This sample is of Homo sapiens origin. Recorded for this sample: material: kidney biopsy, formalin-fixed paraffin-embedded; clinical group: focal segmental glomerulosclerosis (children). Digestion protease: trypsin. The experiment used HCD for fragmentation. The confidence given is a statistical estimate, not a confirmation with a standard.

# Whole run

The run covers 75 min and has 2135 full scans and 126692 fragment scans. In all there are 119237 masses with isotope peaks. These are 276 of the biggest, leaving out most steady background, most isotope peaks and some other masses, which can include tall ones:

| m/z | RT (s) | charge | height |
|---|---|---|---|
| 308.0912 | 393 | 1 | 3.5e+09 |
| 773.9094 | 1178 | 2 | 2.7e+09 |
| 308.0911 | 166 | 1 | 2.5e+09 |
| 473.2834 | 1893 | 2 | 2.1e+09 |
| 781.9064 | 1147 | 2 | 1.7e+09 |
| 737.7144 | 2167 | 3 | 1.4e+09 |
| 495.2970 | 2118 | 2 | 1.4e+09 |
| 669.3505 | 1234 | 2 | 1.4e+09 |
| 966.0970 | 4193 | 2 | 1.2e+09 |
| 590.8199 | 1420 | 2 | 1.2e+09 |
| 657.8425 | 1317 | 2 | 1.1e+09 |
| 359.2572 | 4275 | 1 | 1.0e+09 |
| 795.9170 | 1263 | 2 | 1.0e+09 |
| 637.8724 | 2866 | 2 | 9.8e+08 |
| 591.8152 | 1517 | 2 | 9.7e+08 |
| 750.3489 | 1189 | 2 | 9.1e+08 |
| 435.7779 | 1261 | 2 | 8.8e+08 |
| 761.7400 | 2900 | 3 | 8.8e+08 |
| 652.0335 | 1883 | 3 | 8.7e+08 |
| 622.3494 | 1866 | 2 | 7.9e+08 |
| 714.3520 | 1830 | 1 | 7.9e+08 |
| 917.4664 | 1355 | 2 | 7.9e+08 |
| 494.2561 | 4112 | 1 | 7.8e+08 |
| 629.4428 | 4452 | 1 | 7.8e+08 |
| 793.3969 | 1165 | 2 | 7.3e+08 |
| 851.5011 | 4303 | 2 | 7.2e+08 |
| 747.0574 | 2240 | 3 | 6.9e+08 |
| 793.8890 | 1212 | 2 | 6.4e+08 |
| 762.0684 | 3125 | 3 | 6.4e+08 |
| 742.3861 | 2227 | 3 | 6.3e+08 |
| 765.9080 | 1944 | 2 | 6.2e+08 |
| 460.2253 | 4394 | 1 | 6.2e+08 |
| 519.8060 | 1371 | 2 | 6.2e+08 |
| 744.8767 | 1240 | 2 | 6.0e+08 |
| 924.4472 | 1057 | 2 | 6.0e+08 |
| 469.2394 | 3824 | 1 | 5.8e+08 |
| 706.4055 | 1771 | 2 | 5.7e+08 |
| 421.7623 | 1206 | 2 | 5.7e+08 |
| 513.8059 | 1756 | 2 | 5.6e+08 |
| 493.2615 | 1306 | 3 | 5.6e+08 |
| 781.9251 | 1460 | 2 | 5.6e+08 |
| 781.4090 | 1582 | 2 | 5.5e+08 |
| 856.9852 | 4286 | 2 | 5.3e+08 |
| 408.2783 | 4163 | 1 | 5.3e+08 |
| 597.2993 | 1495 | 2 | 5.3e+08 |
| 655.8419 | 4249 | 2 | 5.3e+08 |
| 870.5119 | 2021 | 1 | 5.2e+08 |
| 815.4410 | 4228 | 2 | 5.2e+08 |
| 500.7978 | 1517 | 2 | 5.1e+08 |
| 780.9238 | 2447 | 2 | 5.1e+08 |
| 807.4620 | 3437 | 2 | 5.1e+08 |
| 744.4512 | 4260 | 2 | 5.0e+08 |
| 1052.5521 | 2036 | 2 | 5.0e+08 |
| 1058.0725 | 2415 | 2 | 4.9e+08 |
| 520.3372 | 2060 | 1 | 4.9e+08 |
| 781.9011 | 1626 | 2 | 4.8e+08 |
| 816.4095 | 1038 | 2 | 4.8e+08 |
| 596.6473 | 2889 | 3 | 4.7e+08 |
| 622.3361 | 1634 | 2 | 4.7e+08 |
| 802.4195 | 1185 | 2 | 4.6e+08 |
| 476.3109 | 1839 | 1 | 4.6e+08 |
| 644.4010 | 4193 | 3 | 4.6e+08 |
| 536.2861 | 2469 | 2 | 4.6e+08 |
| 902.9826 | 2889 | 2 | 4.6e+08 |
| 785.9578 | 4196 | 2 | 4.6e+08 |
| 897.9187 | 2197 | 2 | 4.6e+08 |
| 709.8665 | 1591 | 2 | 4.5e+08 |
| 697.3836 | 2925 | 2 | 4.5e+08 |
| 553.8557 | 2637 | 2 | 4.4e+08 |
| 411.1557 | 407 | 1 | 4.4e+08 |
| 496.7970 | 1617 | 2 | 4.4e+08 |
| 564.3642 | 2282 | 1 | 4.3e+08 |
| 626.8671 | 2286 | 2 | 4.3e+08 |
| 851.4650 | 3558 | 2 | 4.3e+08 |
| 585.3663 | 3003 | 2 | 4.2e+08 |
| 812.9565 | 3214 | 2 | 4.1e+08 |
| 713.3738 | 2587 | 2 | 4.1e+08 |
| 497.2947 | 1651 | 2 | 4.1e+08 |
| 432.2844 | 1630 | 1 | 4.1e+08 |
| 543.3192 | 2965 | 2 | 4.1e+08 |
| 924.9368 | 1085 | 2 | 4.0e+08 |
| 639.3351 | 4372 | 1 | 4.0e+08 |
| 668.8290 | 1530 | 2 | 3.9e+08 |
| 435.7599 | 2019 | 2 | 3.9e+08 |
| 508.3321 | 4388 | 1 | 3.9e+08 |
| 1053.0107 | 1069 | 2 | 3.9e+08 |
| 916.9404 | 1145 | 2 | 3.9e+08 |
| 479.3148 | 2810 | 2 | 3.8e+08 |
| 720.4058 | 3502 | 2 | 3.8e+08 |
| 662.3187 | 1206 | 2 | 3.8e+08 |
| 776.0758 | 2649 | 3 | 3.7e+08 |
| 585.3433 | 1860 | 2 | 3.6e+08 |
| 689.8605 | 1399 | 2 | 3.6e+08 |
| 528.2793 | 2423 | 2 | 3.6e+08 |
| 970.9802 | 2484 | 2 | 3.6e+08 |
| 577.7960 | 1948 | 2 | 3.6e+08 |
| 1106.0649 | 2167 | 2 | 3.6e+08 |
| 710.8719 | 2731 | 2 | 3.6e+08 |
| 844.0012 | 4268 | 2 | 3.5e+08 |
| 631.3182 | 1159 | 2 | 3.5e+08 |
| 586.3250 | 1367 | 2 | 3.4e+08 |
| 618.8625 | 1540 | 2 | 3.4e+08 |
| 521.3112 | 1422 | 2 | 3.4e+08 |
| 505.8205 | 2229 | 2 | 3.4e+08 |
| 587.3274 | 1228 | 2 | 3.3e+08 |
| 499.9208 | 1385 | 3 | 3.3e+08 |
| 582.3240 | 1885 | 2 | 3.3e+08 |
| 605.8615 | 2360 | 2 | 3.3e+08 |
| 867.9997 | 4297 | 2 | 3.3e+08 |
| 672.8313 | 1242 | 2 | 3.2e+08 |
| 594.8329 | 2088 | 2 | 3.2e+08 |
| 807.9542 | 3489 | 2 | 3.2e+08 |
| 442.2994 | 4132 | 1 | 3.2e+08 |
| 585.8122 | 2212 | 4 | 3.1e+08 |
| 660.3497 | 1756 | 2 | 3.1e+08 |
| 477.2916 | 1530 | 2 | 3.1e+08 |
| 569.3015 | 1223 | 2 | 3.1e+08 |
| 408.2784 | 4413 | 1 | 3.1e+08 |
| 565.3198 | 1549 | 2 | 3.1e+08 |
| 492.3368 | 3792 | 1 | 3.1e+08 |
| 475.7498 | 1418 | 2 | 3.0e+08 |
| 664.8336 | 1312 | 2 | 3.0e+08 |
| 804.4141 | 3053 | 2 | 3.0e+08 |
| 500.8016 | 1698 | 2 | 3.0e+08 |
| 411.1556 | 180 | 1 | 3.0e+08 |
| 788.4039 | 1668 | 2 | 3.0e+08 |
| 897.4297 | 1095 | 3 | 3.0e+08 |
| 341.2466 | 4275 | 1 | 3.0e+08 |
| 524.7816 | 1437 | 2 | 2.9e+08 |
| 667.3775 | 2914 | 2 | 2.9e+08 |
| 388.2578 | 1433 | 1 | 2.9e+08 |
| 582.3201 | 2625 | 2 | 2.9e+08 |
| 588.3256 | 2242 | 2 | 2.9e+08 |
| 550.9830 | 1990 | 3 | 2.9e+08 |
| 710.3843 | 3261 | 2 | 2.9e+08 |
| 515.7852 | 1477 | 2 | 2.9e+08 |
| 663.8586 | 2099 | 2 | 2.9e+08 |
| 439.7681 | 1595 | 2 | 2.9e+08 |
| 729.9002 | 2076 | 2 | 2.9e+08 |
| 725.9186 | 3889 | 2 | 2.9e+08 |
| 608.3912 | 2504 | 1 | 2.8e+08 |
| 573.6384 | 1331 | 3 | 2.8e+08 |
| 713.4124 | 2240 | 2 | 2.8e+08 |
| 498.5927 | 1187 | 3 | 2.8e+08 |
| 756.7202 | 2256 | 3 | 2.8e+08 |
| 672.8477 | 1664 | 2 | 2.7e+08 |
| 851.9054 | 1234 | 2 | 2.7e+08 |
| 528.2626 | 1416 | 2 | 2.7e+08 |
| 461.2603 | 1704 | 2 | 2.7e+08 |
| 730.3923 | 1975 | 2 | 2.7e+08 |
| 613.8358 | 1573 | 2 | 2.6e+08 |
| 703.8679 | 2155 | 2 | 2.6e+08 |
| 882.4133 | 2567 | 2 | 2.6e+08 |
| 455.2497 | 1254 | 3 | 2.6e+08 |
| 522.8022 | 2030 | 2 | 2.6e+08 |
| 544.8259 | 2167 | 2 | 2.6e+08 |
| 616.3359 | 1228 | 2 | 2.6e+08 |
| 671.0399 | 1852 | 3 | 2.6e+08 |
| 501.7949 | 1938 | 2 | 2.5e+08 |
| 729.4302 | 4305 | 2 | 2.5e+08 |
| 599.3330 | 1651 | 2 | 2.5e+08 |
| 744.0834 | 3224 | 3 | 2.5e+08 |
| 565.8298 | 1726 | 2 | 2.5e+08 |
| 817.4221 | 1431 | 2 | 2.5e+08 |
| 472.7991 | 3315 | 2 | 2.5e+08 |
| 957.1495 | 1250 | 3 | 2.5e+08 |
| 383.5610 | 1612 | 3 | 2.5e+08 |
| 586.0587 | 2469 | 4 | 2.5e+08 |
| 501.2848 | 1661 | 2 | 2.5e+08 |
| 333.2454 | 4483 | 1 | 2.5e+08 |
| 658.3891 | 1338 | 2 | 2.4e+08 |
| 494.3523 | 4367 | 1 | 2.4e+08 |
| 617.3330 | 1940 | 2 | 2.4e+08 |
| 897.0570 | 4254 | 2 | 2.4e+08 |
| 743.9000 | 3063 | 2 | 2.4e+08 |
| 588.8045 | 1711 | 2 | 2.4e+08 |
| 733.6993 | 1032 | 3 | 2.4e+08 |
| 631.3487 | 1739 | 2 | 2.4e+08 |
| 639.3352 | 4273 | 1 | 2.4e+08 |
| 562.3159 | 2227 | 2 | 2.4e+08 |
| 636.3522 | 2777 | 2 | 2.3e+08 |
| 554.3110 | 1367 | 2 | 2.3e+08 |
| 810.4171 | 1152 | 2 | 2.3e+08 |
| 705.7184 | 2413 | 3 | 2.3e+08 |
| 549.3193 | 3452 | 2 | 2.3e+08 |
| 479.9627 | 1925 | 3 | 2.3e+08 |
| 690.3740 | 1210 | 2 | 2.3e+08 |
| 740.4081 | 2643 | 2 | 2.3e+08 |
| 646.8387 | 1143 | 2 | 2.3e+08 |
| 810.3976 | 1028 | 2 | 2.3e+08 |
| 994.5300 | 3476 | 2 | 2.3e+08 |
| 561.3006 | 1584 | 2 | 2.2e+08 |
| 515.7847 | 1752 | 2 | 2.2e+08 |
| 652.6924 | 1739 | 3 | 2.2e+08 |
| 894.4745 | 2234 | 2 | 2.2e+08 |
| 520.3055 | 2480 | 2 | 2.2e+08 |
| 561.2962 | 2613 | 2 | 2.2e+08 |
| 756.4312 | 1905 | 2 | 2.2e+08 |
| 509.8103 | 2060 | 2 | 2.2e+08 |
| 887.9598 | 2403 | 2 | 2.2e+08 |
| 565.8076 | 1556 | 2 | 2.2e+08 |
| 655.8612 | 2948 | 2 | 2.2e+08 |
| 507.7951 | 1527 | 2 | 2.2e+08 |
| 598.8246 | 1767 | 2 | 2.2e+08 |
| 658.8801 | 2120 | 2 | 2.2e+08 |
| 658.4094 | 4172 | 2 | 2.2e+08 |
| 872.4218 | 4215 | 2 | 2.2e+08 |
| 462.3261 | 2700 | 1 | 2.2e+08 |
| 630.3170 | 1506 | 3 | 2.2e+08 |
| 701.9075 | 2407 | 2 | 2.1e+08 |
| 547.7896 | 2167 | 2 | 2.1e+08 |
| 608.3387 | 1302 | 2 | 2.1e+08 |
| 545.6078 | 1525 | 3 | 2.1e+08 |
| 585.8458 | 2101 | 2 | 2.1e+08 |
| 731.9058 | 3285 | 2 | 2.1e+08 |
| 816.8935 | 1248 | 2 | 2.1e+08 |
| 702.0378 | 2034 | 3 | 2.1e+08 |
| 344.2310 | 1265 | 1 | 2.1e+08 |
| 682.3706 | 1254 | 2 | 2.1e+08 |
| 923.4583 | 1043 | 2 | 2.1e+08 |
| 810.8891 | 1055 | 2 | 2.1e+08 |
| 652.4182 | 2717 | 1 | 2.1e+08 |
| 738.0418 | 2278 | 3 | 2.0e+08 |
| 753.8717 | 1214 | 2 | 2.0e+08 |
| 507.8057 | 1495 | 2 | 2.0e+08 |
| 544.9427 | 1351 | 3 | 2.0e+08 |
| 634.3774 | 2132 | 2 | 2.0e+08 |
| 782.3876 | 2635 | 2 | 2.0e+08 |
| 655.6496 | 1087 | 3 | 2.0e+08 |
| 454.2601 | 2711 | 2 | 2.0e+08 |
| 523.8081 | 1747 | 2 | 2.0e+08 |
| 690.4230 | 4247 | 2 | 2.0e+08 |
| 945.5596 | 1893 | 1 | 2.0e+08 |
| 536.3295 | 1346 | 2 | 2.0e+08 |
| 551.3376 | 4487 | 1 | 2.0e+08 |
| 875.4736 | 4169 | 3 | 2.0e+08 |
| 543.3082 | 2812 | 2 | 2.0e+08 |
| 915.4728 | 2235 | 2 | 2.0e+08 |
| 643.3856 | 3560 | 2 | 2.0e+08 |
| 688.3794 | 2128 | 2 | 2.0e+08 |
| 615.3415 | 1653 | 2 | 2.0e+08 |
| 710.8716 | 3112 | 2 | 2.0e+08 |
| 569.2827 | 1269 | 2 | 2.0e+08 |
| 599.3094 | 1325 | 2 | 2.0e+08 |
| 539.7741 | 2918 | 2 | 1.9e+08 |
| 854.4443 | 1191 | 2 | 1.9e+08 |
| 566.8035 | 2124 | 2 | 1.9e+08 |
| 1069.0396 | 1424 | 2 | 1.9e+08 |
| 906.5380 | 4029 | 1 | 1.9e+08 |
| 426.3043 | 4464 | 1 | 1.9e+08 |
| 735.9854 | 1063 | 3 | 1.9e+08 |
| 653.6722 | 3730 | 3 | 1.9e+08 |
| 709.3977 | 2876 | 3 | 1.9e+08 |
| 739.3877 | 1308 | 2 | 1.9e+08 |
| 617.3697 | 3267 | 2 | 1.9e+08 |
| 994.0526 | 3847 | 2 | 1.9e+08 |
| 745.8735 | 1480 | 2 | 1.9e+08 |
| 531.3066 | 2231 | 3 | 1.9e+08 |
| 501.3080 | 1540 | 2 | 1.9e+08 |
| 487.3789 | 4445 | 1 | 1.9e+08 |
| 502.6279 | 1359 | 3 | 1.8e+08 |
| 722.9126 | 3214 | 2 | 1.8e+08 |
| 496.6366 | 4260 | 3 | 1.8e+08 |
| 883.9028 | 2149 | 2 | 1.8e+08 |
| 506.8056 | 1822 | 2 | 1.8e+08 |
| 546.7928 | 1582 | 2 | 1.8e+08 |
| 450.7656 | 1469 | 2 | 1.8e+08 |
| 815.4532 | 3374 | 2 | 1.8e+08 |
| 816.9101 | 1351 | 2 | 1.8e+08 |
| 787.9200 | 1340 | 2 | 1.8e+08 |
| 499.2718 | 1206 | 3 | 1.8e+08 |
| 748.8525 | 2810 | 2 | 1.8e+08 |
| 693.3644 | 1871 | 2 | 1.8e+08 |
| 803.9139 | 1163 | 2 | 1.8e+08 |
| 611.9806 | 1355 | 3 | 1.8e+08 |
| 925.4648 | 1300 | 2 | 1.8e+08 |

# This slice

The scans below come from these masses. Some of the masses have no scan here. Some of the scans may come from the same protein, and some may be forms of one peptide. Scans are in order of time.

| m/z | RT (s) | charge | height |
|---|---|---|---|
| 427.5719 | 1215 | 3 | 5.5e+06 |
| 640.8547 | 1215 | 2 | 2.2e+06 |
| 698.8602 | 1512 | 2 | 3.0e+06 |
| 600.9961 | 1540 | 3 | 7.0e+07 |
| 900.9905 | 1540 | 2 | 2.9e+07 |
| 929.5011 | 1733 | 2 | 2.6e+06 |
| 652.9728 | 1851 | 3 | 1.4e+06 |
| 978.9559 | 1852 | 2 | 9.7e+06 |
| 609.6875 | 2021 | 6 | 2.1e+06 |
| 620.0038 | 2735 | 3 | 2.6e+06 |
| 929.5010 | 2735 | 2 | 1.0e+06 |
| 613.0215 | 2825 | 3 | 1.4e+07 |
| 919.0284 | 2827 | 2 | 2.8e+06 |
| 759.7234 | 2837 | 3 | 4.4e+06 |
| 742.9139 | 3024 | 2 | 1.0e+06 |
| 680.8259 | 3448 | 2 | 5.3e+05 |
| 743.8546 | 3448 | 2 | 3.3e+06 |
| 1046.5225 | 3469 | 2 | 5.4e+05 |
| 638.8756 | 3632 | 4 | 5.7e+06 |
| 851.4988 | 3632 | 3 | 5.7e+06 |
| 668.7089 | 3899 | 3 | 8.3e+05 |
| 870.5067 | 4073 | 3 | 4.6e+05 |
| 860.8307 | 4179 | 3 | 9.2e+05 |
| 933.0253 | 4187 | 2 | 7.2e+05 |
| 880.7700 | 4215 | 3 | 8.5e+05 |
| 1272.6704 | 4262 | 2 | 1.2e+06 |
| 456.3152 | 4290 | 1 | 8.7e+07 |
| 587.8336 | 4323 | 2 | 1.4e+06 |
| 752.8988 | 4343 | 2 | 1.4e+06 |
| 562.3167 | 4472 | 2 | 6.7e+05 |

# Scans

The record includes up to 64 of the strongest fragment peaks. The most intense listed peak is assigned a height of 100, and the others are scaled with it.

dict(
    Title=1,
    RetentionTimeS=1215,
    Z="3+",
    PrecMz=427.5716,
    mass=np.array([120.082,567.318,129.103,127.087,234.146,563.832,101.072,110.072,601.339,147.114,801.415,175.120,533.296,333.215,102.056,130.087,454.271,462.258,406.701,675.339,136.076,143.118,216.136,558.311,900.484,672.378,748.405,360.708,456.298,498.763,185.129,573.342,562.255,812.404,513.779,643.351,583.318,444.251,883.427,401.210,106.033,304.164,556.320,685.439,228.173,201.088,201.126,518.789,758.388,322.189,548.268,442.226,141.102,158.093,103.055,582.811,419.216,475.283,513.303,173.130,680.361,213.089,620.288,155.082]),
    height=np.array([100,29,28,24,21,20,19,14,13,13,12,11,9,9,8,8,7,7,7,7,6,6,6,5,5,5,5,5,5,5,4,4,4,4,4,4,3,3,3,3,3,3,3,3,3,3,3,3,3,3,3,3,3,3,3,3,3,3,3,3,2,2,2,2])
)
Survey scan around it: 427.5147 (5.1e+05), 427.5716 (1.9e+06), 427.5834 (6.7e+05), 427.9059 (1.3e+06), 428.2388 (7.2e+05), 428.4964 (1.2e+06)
Top candidate: TKPLMTEFSVK
ID confidence: strong, 90%
Source protein: Inter-alpha-trypsin inhibitor heavy chain H5 (ITIH5, Q86UX2)
Ions assigned: 102.06 immonium E | 120.08 immonium F | 129.10 y1-18 | 130.09 y1-17 | 147.11 y1 | 228.17 y2-18 | 333.22 y3 | 401.21 b7^2 | 672.38 b6 | 801.42 b7

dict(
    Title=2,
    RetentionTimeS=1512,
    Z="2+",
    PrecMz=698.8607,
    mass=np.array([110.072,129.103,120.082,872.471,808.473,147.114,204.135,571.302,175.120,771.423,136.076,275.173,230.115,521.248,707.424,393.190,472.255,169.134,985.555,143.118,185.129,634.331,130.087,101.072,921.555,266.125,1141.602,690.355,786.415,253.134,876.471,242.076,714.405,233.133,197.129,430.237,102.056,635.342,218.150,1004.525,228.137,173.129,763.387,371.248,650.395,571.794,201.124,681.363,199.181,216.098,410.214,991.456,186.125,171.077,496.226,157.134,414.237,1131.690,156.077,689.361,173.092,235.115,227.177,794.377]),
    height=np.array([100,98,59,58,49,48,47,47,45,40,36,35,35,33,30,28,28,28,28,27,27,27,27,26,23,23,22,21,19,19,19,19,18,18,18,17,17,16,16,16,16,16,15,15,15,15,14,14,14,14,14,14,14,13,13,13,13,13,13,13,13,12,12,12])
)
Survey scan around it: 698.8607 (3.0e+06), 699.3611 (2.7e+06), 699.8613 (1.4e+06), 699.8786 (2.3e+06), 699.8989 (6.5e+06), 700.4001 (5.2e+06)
Top candidate: [+27.9949]-GAVHQLC[+57.0215]QSLAGK
ID confidence: moderate, 65%
Source protein: Dihydropteridine reductase (QDPR, P09417), if the peptide is right
Ions assigned: 101.07 immonium Q | 110.07 immonium H | 129.10 y1-18 | 130.09 y1-17 | 147.11 y1 | 186.13 y2-18 | 204.14 y2 | 228.14 a3 | 275.17 y3 | 393.19 b4 | 496.23 b9-18^2 | 521.25 b5 | 571.30 y10^2 | 634.33 b6 | 690.36 precursor-17^2 | 763.39 y7 | 794.38 b7 | 876.47 y8 | 991.46 b9-18 | 1004.53 y9 | 1141.60 y10

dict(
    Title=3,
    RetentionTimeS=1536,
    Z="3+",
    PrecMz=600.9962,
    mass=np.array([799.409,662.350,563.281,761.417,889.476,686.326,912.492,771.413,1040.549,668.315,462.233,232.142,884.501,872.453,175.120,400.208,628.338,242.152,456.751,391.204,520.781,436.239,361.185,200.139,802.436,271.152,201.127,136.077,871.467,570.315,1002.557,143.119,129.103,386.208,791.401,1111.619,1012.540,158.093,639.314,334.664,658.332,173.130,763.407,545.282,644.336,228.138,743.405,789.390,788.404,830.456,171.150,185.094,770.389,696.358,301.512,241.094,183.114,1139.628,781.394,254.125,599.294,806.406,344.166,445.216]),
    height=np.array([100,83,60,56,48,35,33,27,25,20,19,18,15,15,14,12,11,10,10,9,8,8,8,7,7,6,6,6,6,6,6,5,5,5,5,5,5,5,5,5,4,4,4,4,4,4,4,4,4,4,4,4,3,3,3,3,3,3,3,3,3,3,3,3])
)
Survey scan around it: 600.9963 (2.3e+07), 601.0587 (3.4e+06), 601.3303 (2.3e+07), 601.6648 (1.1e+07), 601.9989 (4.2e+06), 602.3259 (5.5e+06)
Top candidate: NRPSSGSLIQVVTTEGR
ID confidence: very strong, 99%
Source protein: Dihydropteridine reductase (QDPR, P09417)
Ions assigned: 158.09 y1-17 | 175.12 y1 | 185.09 internal-PS | 232.14 y2 | 242.15 internal-IQ | 254.13 b2-17 | 271.15 b2 | 334.66 b7-18^2 | 361.19 y3 | 391.20 b8-18^2 | 400.21 b8^2 | 436.24 y8-18^2 | 456.75 b9^2 | 462.23 y4 | 520.78 b10^2 | 563.28 y5 | 570.32 b11^2 | 599.29 b6 | 644.34 y6-18 | 658.33 a7 | 662.35 y6 | 668.32 b7-18 | 686.33 b7 | 743.41 y7-18 | 761.42 y7 | 771.41 a8 | 781.39 b8-18 | 799.41 b8 | 871.47 y8-18 | 872.45 y8-17 | 884.50 a9 | 889.48 y8 | 912.49 b9 | 1002.56 y9 | 1040.55 b10 | 1139.63 b11

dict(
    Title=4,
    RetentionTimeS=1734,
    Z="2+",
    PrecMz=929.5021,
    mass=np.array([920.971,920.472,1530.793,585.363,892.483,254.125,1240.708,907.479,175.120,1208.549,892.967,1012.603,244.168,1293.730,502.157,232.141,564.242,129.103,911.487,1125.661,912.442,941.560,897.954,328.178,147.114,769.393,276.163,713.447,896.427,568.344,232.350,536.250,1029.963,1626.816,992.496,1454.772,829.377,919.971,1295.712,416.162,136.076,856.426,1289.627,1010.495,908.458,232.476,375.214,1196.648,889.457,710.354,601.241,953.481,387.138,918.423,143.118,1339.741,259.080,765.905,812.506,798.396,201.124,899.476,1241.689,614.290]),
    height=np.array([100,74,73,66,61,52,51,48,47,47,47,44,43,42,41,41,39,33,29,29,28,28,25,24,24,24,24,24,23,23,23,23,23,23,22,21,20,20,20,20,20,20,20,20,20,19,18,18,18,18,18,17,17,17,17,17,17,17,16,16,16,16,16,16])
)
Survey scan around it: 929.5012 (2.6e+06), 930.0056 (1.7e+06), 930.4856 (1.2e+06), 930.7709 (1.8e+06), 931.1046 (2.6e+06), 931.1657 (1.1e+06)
Top candidate: not identified

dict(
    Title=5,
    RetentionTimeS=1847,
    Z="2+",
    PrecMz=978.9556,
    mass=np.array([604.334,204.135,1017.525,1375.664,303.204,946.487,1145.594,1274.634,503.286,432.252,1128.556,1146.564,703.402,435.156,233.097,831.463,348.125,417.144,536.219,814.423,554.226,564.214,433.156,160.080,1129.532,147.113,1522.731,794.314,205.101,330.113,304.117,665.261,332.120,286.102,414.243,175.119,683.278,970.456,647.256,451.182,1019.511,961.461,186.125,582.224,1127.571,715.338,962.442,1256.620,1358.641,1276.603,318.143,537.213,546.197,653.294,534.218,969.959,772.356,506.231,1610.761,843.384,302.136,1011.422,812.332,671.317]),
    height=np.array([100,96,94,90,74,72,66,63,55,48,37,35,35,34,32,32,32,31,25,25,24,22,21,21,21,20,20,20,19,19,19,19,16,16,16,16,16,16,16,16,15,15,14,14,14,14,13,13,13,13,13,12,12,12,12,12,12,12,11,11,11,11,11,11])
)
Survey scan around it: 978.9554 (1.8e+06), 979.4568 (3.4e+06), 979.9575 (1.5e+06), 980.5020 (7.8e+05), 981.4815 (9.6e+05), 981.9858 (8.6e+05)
Top candidate: MTDSFTEQADQVTAEVGK
ID confidence: very strong, 99%
Source protein: Dihydropteridine reductase (QDPR, P09417)
Ions assigned: 147.11 y1 | 186.13 y2-18 | 204.14 y2 | 205.10 a2 | 233.10 b2 | 302.14 internal-TAE | 303.20 y3 | 304.12 internal-TDS | 330.11 b3-18 | 348.13 b3 | 414.24 y4-18 | 417.14 b4-18 | 432.25 y4 | 435.16 b4 | 451.18 internal-TDSF | 503.29 y5 | 564.21 b5-18 | 582.22 b5 | 604.33 y6 | 665.26 b6-18 | 683.28 b6 | 703.40 y7 | 794.31 b7-18 | 814.42 y8-17 | 831.46 y8 | 946.49 y9 | 969.96 precursor-18^2 | 970.46 precursor-18^2 M+1 | 1011.42 b9 | 1017.53 y10 | 1127.57 y11-18 | 1128.56 y11-17 | 1145.59 y11 | 1256.62 y12-18 | 1274.63 y12 | 1358.64 y13-17 | 1375.66 y13 | 1522.73 y14

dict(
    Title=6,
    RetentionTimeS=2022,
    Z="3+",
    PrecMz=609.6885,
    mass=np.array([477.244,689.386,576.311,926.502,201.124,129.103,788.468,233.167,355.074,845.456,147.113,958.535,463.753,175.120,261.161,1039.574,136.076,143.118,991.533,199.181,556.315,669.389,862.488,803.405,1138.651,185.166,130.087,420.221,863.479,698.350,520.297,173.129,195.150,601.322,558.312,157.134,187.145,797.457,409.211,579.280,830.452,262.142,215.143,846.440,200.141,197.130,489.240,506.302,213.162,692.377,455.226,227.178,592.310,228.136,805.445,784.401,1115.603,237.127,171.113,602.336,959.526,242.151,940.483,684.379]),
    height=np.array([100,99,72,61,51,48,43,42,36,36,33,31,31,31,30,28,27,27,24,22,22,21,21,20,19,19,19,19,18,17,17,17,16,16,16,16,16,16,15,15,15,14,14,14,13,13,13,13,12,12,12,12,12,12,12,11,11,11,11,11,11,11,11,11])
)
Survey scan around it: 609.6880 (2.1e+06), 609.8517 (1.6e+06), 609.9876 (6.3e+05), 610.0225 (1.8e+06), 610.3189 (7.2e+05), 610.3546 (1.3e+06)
Top candidate: LDK[+14.0157]GQIQEIVLVGGSTR
ID confidence: moderate, 65%
Other contenders: LD[+14.0157]KGQIQEIVLVGGSTR [very weak, 20%]
Source protein: Heat shock-related 70 kDa protein 2 (HSPA2, P54652)
Ions assigned, taking the likeliest candidate: 175.12 y1 | 185.17 internal-IV-28 | 200.14 internal-K[+14.0157]G | 201.12 a2 | 213.16 internal-IV | 242.15 internal-QI | 420.22 y4 | 463.75 b8^2 | 477.24 y5 | 520.30 b9^2 | 556.32 b5 | 558.31 y6-18 | 576.31 y6 | 669.39 b6 | 689.39 y7 | 788.47 y8 | 797.46 b7 | 926.50 b8 | 1039.57 b9 | 1138.65 b10

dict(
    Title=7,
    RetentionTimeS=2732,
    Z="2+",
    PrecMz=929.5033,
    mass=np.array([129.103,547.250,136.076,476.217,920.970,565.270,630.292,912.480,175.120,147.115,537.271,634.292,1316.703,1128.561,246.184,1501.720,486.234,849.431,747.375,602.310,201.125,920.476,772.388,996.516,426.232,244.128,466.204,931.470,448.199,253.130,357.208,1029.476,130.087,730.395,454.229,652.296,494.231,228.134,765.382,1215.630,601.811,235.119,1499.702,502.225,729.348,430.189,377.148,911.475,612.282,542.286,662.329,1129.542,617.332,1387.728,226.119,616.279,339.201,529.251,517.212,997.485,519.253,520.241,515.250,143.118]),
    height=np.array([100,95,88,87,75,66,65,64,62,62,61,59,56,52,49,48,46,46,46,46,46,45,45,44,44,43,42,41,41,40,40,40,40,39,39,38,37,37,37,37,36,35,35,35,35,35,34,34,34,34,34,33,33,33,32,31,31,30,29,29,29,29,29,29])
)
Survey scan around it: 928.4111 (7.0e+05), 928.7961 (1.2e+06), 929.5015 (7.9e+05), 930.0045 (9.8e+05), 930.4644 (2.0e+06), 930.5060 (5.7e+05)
Top candidate: KDINATEEQVLEEIVK
ID confidence: very strong, 99%
Source protein: Acyl-CoA synthetase short-chain family member 3, mitochondrial (ACSS3, Q9H6R3)
Ions assigned: 129.10 y1-18 | 130.09 y1-17 | 147.12 y1 | 226.12 b2-18 | 244.13 b2 | 246.18 y2 | 339.20 b3-18 | 357.21 b3 | 454.23 b4-17 | 515.25 b9^2 | 542.29 b5 | 772.39 b7 | 920.48 precursor-18^2 | 920.97 precursor-17^2 | 1029.48 b9 | 1128.56 b10 | 1215.63 y10 | 1316.70 y11 | 1387.73 y12 | 1499.70 b13

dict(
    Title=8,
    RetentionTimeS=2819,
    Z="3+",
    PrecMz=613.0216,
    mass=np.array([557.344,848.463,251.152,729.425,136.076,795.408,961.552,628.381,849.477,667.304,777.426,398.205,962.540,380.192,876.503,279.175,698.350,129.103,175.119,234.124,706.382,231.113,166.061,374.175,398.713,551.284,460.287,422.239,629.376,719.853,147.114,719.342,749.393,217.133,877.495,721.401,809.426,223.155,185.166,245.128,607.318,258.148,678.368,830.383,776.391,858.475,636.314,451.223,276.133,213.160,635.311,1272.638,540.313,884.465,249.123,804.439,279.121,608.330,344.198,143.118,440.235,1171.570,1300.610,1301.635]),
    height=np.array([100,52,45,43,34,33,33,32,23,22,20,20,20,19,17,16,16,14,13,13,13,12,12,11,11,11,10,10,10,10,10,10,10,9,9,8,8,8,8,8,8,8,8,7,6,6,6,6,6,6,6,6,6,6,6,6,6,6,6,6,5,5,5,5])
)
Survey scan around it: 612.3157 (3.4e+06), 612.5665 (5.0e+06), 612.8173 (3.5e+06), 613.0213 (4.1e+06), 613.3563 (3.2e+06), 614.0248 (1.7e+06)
Top candidate: VLAEHGVAALFTAPTAIR
ID confidence: very strong, 99%
Source protein: Acyl-CoA synthetase short-chain family member 3, mitochondrial (ACSS3, Q9H6R3)
Ions assigned: 175.12 y1 | 185.17 a2 | 213.16 b2 | 231.11 internal-FT-18 | 249.12 internal-FT | 279.18 y5^2 | 460.29 y4 | 540.31 y5-17 | 557.34 y5 | 607.32 b6 | 628.38 y6 | 706.38 b7 | 729.43 y7 | 777.43 b8 | 804.44 y16-17^2 | 848.46 b9 | 858.48 y8-18 | 876.50 y8 | 961.55 b10

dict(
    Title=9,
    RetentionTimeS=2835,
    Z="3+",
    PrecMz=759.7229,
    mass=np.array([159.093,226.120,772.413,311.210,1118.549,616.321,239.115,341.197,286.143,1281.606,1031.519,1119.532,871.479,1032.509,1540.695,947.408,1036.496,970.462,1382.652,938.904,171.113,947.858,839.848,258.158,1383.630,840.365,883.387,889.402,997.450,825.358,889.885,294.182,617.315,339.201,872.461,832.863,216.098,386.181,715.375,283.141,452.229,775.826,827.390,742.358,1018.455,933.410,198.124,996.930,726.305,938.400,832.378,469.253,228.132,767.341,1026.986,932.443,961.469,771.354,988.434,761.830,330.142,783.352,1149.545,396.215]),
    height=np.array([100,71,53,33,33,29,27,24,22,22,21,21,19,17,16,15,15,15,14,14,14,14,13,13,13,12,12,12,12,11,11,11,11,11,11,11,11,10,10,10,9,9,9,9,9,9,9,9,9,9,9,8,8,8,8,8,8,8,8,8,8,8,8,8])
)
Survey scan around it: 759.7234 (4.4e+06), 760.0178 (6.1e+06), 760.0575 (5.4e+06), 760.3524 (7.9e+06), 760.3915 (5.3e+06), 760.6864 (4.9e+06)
Top candidate: GPAIGIDLGTTYSC[+57.0215]VGVFQHGK
ID confidence: very strong, 99%
Source protein: Heat shock-related 70 kDa protein 2 (HSPA2, P54652)
Ions assigned: 198.12 a3 | 226.12 b3 | 311.21 a4 | 339.20 b4 | 341.20 y3 | 452.23 y4-17 | 469.25 y4 | 616.32 y5 | 715.38 y6 | 742.36 y13^2 | 772.41 y7 | 827.39 y15^2 | 871.48 y8 | 932.44 y17-18^2 | 961.47 y18-17^2 | 1031.52 y9 | 1118.55 y10 | 1281.61 y11 | 1382.65 y12 | 1540.70 y14

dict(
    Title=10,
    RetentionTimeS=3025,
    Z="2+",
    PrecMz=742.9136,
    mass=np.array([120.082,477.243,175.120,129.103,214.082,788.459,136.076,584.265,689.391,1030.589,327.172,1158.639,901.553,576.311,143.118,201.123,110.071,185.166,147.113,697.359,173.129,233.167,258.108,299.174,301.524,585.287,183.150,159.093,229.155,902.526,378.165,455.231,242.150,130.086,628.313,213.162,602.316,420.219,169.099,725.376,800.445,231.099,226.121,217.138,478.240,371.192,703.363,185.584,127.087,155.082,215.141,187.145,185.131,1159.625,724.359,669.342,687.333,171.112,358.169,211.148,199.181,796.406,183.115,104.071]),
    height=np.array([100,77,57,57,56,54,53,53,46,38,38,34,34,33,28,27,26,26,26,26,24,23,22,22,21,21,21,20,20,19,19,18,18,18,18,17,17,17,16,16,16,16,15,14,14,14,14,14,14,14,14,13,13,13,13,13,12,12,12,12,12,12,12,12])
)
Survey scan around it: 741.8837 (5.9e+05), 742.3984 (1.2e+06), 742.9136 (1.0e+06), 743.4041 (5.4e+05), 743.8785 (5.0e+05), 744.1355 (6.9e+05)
Top candidate: [+27.9949]-GQIQEIVLVGGSTR
ID confidence: strong, 90%
Source protein: Heat shock-related 70 kDa protein 2 (HSPA2, P54652)
Ions assigned: 175.12 y1 | 214.08 b2 | 299.17 a3 | 327.17 b3 | 371.19 internal-IQE | 420.22 y4 | 455.23 b4 | 477.24 y5 | 576.31 y6 | 584.27 b5 | 689.39 y7 | 697.36 b6 | 788.46 y8 | 796.41 b7 | 901.55 y9 | 1030.59 y10 | 1158.64 y11

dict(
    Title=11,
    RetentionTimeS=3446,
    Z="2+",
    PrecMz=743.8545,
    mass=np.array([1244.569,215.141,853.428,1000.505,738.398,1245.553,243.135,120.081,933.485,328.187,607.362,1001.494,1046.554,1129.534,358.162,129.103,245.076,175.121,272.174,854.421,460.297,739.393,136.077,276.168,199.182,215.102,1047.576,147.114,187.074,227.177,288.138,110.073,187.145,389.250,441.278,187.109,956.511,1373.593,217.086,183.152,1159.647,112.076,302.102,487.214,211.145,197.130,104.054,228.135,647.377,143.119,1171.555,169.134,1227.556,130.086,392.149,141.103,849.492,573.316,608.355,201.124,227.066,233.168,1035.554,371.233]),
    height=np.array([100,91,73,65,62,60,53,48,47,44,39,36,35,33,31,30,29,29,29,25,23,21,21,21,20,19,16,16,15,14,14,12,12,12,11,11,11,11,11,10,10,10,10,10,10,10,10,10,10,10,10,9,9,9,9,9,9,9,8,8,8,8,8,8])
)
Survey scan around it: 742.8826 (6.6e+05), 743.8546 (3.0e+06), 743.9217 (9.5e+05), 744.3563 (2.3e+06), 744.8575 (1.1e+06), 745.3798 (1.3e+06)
Top candidate: LEDEFDMFALTR
ID confidence: very strong, 99%
Source protein: Target of Myb1 membrane trafficking protein (TOM1, O60784)
Ions assigned: 104.05 immonium M | 120.08 immonium F | 175.12 y1 | 215.14 a2 | 227.07 internal-ED-18 | 243.14 b2 | 245.08 internal-ED | 276.17 y2 | 358.16 b3 | 371.23 y3-18 | 389.25 y3 | 392.15 internal-DEF | 460.30 y4 | 487.21 b4 | 607.36 y5 | 738.40 y6 | 853.43 y7 | 1000.51 y8 | 1129.53 y9 | 1227.56 y10-17 | 1244.57 y10 | 1373.59 y11

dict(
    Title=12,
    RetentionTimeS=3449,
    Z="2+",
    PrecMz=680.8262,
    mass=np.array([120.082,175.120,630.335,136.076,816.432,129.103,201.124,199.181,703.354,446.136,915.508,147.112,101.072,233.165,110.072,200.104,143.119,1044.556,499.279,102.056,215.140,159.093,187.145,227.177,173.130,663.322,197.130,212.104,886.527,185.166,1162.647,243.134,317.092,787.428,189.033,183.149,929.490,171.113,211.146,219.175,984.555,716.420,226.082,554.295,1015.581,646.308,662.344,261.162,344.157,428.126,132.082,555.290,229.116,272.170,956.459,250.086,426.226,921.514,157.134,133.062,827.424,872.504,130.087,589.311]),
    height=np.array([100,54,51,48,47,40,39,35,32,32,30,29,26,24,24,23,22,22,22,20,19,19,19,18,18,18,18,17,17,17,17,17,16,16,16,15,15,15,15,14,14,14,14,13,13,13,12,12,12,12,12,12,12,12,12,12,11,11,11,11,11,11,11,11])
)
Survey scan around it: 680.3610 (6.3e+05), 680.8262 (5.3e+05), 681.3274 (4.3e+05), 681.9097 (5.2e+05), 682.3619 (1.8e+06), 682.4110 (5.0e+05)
Top candidate: [+27.9949]-C[+57.0215]QEVINWLDR
ID confidence: strong, 90%
Source protein: Heat shock-related 70 kDa protein 2 (HSPA2, P54652)
Ions assigned: 101.07 immonium Q | 102.06 immonium E | 159.09 immonium W | 175.12 y1 | 189.03 b1 | 317.09 b2 | 428.13 b3-18 | 446.14 b3 | 589.31 y4 | 703.35 y5 | 816.43 y6 | 915.51 y7 | 1044.56 y8

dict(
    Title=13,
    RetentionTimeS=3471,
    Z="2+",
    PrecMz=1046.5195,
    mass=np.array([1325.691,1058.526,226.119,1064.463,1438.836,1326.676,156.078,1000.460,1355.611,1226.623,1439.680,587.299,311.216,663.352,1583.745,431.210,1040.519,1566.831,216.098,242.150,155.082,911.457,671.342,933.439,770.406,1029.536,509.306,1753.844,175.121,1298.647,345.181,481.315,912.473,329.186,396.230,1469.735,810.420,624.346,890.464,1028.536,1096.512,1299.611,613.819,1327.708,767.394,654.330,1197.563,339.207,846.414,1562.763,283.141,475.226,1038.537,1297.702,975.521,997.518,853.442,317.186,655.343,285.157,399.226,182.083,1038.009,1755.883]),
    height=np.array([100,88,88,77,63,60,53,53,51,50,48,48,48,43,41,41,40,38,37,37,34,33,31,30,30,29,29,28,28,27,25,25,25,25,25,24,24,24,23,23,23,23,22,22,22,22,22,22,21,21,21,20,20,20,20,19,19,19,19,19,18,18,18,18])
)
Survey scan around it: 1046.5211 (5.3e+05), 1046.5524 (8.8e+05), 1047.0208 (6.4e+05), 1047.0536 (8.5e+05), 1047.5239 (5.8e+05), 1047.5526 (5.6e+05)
Relative to scan 9, this peptide measures about 185.12 Da lighter. Shared peaks include scan 9's b3 and b4. Moved by the same mass: scan 9's y3 to 156.08 (y1 here), y7 to 587.30 (y5 here), y9 to 846.41 (y7 here), y10 to 933.44 (y8 here).
Top candidate: GPAIGIDLGTTYSC[+57.0215]VGVFQH
ID confidence: very strong, 99%
Source protein: Heat shock-related 70 kDa protein 2 (HSPA2, P54652)
Ions assigned: 155.08 b2 | 156.08 y1 | 226.12 b3 | 242.15 internal-AIG | 339.21 b4 | 396.23 b5 | 399.23 internal-IGID | 431.21 y3 | 481.32 a6 | 509.31 b6 | 587.30 y5 | 624.35 b7 | 846.41 y7 | 933.44 y8 | 1038.01 precursor-17^2 | 1096.51 y9 | 1197.56 y10 | 1355.61 y12 | 1562.76 b16 | 1583.75 y14 | 1753.84 y16

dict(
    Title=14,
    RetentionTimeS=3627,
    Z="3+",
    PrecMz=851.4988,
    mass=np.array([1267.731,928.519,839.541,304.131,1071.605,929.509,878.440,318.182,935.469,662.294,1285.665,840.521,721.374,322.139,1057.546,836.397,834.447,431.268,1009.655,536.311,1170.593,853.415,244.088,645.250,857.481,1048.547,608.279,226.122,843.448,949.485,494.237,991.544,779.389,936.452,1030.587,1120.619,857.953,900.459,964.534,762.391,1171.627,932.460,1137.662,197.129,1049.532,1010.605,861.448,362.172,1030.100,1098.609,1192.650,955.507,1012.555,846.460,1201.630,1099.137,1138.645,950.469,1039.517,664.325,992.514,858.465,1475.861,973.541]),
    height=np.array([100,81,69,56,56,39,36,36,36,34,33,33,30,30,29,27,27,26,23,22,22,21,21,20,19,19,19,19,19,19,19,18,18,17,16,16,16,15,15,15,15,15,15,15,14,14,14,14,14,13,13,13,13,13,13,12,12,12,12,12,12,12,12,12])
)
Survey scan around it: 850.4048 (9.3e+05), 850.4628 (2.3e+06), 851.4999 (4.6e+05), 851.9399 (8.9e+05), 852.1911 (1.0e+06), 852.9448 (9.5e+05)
Top candidate: NELHNLLDKPQLQGIPVLVLGNK
ID confidence: strong, 90%
Source protein: ADP-ribosylation factor-like protein 8B (ARL8B, Q9NVJ2) (or a close relative)
Ions assigned: 244.09 b2 | 318.18 y3 | 431.27 y4 | 494.24 b4 | 608.28 b5 | 721.37 b6 | 834.45 b7 | 839.54 y8 | 857.48 b15^2 | 932.46 b8-17 | 949.49 b8 | 1009.66 y10 | 1030.10 y19^2 | 1137.66 b21-18^2 | 1285.67 b11-17

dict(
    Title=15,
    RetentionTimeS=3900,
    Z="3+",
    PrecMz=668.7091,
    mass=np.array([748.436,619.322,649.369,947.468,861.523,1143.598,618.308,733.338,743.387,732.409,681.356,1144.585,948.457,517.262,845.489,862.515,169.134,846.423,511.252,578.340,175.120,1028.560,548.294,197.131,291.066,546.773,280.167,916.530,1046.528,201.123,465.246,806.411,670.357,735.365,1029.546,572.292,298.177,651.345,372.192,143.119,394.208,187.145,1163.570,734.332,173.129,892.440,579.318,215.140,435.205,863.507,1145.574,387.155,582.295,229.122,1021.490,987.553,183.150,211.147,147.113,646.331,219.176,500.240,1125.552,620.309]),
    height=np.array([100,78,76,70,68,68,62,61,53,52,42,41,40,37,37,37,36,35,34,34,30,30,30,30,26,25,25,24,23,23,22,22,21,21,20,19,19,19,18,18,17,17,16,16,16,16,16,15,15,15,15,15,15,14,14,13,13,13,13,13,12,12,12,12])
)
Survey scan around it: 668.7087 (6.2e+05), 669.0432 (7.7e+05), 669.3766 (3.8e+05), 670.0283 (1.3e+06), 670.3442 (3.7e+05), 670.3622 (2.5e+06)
Top candidate: PPGAAAIAVLPVTLDTPMNR
ID confidence: very strong, 99%
Source protein: Dihydropteridine reductase (QDPR, P09417)
Ions assigned: 175.12 y1 | 280.17 internal-PVT-18 | 298.18 internal-PVT | 394.21 b5 | 465.25 b6 | 517.26 y4 | 572.29 y10^2 | 578.34 b7 | 618.31 y5 | 649.37 b8 | 733.34 y6 | 748.44 b9 | 846.42 y7 | 861.52 b10 | 947.47 y8 | 1046.53 y9 | 1125.55 y10-18 | 1143.60 y10

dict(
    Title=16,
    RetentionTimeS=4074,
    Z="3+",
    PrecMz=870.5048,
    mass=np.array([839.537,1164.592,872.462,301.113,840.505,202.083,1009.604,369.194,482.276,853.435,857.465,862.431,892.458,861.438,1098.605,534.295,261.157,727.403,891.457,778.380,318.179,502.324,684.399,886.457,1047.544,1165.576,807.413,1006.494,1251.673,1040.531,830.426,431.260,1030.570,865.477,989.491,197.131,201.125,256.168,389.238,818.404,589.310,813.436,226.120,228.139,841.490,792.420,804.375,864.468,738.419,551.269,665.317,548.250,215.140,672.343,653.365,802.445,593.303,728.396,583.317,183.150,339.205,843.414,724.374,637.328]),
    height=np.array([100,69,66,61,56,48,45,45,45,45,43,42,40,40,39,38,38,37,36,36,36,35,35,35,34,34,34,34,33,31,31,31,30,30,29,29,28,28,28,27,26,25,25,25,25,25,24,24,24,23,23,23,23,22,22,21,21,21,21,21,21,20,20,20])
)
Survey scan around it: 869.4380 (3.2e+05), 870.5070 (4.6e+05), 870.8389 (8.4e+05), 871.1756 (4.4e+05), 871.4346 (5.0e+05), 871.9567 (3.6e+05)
Top candidate: [+57.0215]-NELHNLLDKPQLQGIPVLVLGNK
ID confidence: very weak, 35%
Source protein: ADP-ribosylation factor-like protein 8B (ARL8B, Q9NVJ2) (or a close relative), if the peptide is right
Ions assigned: 261.16 y2 | 301.11 b2 | 318.18 y3 | 431.26 y4 | 728.40 b12-17^2 | 778.38 b6 | 792.42 b13-17^2 | 839.54 y8 | 891.46 b7 | 892.46 b7 M+1 | 1006.49 b8

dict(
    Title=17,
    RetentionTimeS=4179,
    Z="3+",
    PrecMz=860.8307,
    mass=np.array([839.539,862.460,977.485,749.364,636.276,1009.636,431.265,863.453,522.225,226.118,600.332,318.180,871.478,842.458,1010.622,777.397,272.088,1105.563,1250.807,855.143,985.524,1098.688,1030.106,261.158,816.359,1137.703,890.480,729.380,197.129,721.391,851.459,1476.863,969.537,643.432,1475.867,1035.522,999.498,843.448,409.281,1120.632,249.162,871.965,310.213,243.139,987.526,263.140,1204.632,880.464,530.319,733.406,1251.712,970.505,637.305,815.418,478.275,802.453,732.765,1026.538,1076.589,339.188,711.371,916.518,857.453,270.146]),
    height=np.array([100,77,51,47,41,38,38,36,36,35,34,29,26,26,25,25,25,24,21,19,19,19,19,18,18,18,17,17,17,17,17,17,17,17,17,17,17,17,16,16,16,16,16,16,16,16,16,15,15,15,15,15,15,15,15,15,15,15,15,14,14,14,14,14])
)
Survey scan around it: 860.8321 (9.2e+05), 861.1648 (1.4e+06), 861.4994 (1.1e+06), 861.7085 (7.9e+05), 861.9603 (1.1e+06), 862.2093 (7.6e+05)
Compared with scan 14, this peptide measures about 28.00 Da heavier. The peaks in common include scan 14's y3, y4, y8, y10 and y19^2. Shifted by that mass: that scan's b2 to 272.09, b4 to 522.23, b5 to 636.28, b6 to 749.36, b8 to 977.49.
Top candidate: [+27.9949]-NELHNLLDKPQLQGIPVLVLGNK
ID confidence: strong, 85%
Source protein: ADP-ribosylation factor-like protein 8B (ARL8B, Q9NVJ2) (or a close relative)
Ions assigned: 197.13 internal-PV | 226.12 internal-PQ | 261.16 y2 | 272.09 b2 | 310.21 internal-IPV | 318.18 y3 | 409.28 internal-PVLV | 431.27 y4 | 522.23 b4 | 636.28 b5 | 732.77 y20^3 | 749.36 b6 | 777.40 b13-18^2 | 839.54 y8 | 855.14 precursor-17^3 | 862.46 b15-18^2 | 871.48 b15^2 | 969.54 b17^2 | 977.49 b8 | 1009.64 y10 | 1030.11 y19^2 | 1105.56 b9 | 1137.70 y11 | 1250.81 y12 | 1475.87 y14 | 1476.86 y14 M+1

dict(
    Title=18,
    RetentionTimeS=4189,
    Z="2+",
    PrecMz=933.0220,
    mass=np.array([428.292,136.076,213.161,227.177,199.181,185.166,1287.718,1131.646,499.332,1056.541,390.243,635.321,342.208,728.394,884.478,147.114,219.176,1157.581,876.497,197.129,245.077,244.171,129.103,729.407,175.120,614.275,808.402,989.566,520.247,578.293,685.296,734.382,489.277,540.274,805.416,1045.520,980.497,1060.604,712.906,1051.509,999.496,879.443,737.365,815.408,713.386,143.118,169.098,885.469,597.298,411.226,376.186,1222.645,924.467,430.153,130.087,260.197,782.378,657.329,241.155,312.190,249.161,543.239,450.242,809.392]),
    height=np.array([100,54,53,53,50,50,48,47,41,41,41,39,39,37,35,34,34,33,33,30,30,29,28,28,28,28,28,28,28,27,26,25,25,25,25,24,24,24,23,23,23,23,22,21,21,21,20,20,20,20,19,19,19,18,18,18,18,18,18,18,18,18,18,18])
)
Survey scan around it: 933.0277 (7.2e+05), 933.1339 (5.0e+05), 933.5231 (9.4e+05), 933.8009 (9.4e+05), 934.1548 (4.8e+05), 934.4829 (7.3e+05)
Top candidate: [+27.9949]-VLAEHGVAALFTAPTAIR
ID confidence: weak, 50%
Source protein: Acyl-CoA synthetase short-chain family member 3, mitochondrial (ACSS3, Q9H6R3), if the peptide is right
Ions assigned: 175.12 y1 | 213.16 a2 | 241.16 b2 | 312.19 b3 | 342.21 y3-17 | 578.29 b5 | 635.32 b6 | 712.91 y14^2 | 734.38 b7 | 805.42 b8 | 876.50 y8 | 989.57 y9 | 1060.60 y10 | 1131.65 y11 | 1287.72 y13

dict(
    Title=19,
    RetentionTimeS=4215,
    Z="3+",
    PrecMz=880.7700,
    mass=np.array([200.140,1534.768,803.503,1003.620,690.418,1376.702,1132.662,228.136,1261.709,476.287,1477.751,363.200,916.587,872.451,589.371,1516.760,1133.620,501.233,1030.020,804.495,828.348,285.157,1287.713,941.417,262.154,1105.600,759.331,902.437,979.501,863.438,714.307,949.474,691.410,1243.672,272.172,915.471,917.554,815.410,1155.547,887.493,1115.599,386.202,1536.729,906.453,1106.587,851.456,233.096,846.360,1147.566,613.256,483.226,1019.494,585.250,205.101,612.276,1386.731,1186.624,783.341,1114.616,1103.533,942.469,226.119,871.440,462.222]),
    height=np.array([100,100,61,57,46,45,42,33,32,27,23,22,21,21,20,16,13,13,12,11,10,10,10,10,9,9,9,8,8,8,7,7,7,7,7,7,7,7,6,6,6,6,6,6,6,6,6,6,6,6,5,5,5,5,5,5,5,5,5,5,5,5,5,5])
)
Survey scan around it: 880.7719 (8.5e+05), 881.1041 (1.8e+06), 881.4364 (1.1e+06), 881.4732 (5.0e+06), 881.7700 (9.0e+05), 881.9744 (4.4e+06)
Top candidate: MTDSFTEQADQVTAEVGK[+14.0157]LLGEEK
ID confidence: very weak, 25%
Other contenders: MTDSFTEQADQVTAE[+14.0157]VGKLLGEEK [very weak, 10%]
Source protein: Dihydropteridine reductase (QDPR, P09417), if the peptide is right
Ions assigned, taking the likeliest candidate: 205.10 a2 | 233.10 b2 | 462.22 y4 | 979.50 y18^2 | 1030.02 y19^2 | 1287.71 y12

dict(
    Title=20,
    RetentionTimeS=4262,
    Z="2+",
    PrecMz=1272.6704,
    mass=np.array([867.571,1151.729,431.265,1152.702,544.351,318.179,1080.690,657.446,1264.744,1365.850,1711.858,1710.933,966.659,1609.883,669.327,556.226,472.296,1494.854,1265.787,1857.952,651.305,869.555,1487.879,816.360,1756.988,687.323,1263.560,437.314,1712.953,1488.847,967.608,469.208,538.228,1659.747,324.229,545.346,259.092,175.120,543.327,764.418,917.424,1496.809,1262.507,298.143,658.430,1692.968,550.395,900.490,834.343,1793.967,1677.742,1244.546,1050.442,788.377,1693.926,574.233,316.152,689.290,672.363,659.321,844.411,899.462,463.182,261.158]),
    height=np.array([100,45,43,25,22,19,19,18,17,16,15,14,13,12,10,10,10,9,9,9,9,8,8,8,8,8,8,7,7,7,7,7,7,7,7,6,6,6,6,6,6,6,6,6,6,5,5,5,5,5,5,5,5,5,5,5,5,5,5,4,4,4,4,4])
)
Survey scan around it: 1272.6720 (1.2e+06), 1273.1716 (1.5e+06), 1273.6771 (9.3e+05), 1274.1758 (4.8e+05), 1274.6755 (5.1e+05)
Top candidate: EELDSLM[+15.9949]TDETIANVPILILGNK
ID confidence: very strong, 99%
Source protein: Small COPII coat GTPase SAR1B (SAR1B, Q9Y6B6)
Ions assigned: 259.09 b2 | 261.16 y2 | 298.14 internal-LDS-18 | 316.15 internal-LDS | 318.18 y3 | 324.23 internal-PIL | 431.27 y4 | 437.31 internal-PILI | 544.35 y5 | 550.40 internal-PILIL | 556.23 b5-18 | 574.23 b5 | 687.32 b6 | 816.36 b7-18 | 834.34 b7 | 867.57 y8 | 1050.44 b9 | 1080.69 y10 | 1151.73 y11 | 1262.51 b11-18 | 1365.85 y13 | 1659.75 b15-18 | 1677.74 b15 | 1692.97 y16-18 | 1693.93 y16-17 | 1710.93 y16

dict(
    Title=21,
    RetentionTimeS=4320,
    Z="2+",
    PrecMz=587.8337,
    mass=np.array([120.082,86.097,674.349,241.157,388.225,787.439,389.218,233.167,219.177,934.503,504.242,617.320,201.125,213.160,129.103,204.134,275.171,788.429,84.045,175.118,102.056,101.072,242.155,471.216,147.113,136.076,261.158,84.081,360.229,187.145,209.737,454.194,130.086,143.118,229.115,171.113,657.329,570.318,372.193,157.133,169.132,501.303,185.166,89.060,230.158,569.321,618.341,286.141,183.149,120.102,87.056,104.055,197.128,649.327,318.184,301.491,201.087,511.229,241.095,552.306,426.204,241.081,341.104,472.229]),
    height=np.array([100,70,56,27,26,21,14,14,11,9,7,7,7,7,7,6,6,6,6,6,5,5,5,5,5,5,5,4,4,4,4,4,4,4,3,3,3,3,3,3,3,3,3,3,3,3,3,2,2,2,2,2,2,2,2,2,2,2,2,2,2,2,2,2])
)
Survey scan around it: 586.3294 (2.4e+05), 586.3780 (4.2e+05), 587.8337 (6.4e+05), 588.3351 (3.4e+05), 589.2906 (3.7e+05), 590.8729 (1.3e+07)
Top candidate: [+27.9949]-LVFLGLDNAGK
ID confidence: strong, 90%
Source protein: Small COPII coat GTPase SAR1B (SAR1B, Q9Y6B6) (or a close relative)
Ions assigned: 84.08 immonium K-17 | 86.10 immonium L/I | 87.06 immonium N | 120.08 immonium F | 129.10 y1-18 | 130.09 y1-17 | 143.12 internal-LG-28 | 147.11 y1 | 171.11 internal-LG | 204.13 y2 | 213.16 a2 | 233.17 internal-FL-28 | 241.16 b2 | 261.16 internal-FL | 275.17 y3 | 286.14 internal-GLD | 318.18 internal-FLG | 360.23 a3 | 372.19 y4-17 | 388.23 b3 | 389.22 y4 | 501.30 b4 | 504.24 y5 | 617.32 y6 | 657.33 y7-17 | 674.35 y7 | 787.44 y8 | 934.50 y9

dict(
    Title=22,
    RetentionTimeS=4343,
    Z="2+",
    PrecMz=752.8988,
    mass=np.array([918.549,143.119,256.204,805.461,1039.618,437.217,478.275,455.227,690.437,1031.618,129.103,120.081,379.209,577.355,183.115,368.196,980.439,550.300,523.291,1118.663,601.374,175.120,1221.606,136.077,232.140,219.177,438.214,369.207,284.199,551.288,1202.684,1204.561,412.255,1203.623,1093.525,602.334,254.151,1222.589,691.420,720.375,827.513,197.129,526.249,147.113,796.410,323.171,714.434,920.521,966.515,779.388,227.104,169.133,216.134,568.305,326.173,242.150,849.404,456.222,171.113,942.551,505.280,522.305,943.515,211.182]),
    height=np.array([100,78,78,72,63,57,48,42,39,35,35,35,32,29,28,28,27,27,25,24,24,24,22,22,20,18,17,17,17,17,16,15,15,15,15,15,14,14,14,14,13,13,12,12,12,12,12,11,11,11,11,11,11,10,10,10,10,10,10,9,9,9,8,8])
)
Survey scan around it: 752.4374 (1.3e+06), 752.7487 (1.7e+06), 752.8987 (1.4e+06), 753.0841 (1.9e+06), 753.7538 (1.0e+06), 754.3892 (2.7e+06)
Top candidate: [+57.0215]-LIQLMEEIMAEK
ID confidence: weak, 60%
Source protein: Probable ATP-dependent RNA helicase DDX17 (DDX17, Q92841), if the peptide is right
Ions assigned: 129.10 y1-18 | 143.12 a1 | 147.11 y1 | 171.11 b1 | 256.20 a2 | 284.20 b2 | 412.26 b3 | 849.40 y7 | 980.44 y8 | 1093.53 y9 | 1204.56 y10-17 | 1221.61 y10

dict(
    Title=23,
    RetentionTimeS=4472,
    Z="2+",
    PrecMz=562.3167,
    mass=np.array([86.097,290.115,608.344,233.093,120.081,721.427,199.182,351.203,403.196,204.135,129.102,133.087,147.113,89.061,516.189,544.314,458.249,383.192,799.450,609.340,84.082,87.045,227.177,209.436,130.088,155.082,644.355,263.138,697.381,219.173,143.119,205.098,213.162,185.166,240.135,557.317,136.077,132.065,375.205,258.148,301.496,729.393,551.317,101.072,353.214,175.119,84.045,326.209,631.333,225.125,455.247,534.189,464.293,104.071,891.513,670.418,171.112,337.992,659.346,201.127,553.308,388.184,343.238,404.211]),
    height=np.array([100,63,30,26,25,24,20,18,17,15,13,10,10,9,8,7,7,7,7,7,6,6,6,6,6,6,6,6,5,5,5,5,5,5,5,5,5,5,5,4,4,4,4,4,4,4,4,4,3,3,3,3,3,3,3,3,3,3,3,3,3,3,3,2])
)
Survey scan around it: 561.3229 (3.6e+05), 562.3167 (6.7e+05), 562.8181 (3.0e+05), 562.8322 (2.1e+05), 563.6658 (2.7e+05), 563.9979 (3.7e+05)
Top candidate: [+27.9949]-GFGLLGSIFGK
ID confidence: strong, 90%
Source protein: Vitamin K epoxide reductase complex subunit 1-like protein 1 (VKORC1L1, Q8N0U8)
Ions assigned: 84.08 immonium K-17 | 86.10 immonium L/I | 120.08 immonium F | 129.10 y1-18 | 130.09 y1-17 | 143.12 internal-GL-28 | 147.11 y1 | 171.11 internal-GL | 199.18 internal-LL-28 | 204.14 y2 | 205.10 a2 | 227.18 internal-LL | 233.09 b2 | 240.14 internal-LGS-18 | 258.15 internal-LGS | 290.12 b3 | 351.20 y3 | 375.21 a4 | 403.20 b4 | 464.29 y4 | 551.32 y5 | 553.31 precursor-18^2 | 608.34 y6 | 721.43 y7

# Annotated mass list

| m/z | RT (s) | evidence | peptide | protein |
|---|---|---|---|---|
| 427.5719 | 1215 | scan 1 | TKPLMTEFSVK | ITIH5 |
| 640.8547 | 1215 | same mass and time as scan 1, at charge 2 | TKPLMTEFSVK | ITIH5 |
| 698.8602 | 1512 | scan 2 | [+27.9949]-GAVHQLC[+57.0215]QSLAGK (uncertain) | QDPR, if the peptide is right |
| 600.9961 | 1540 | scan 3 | NRPSSGSLIQVVTTEGR | QDPR |
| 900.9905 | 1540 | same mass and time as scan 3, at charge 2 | NRPSSGSLIQVVTTEGR | QDPR |
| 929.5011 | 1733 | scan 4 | unknown | - |
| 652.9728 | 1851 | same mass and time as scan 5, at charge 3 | MTDSFTEQADQVTAEVGK | QDPR |
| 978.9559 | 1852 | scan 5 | MTDSFTEQADQVTAEVGK | QDPR |
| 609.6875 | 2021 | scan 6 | LDK[+14.0157]GQIQEIVLVGGSTR (site uncertain) | HSPA2 |
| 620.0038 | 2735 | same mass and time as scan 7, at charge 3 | KDINATEEQVLEEIVK | ACSS3 |
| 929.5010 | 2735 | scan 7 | KDINATEEQVLEEIVK | ACSS3 |
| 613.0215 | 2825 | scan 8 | VLAEHGVAALFTAPTAIR | ACSS3 |
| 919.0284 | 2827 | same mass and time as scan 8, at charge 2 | VLAEHGVAALFTAPTAIR | ACSS3 |
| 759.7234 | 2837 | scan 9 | GPAIGIDLGTTYSC[+57.0215]VGVFQHGK | HSPA2 |
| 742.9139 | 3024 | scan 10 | [+27.9949]-GQIQEIVLVGGSTR | HSPA2 |
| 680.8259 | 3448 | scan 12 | [+27.9949]-C[+57.0215]QEVINWLDR | HSPA2 |
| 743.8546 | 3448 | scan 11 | LEDEFDMFALTR | TOM1 |
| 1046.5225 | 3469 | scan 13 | GPAIGIDLGTTYSC[+57.0215]VGVFQH | HSPA2 |
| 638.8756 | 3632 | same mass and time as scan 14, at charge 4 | NELHNLLDKPQLQGIPVLVLGNK | ARL8B (or a close relative) |
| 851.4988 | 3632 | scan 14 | NELHNLLDKPQLQGIPVLVLGNK | ARL8B (or a close relative) |
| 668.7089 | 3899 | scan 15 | PPGAAAIAVLPVTLDTPMNR | QDPR |
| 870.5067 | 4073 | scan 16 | [+57.0215]-NELHNLLDKPQLQGIPVLVLGNK (only a guess) | ARL8B (or a close relative), if the peptide is right |
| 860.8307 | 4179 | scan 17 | [+27.9949]-NELHNLLDKPQLQGIPVLVLGNK | ARL8B (or a close relative) |
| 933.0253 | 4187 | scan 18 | [+27.9949]-VLAEHGVAALFTAPTAIR (only a guess) | ACSS3, if the peptide is right |
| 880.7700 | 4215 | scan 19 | MTDSFTEQADQVTAEVGK[+14.0157]LLGEEK (only a guess) | QDPR, if the peptide is right |
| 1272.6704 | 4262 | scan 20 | EELDSLM[+15.9949]TDETIANVPILILGNK | SAR1B |
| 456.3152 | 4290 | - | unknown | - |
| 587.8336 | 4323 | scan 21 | [+27.9949]-LVFLGLDNAGK | SAR1B (or a close relative) |
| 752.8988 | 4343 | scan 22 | [+57.0215]-LIQLMEEIMAEK (uncertain) | DDX17, if the peptide is right |
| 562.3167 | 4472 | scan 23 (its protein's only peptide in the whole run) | [+27.9949]-GFGLLGSIFGK | VKORC1L1 (rests on one peptide) |

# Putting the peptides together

- Scans 3, 5 and 15: 3 peptides of Dihydropteridine reductase (QDPR, P09417). These scans cover residues 56-73, 172-191 and 220-236 of its 244 residues. Scans 2 and 19 may belong here too.
- Scans 6, 9, 10, 12 and 13: 5 peptides of Heat shock-related 70 kDa protein 2 (HSPA2, P54652). These scans cover residues 5-26, 329-345 and 577-586 of its 639 residues.
- Scans 7 and 8: 2 peptides of Acyl-CoA synthetase short-chain family member 3, mitochondrial (ACSS3, Q9H6R3). These scans cover residues 381-398 and 606-621 of its 686 residues. Scan 18 may belong here too.
- Scans 20 and 21: 2 peptides of Small COPII coat GTPase SAR1B (SAR1B, Q9Y6B6). These scans cover residues 28-38 and 113-135 of its 198 residues. 1 of the peptides could also come from a close relative.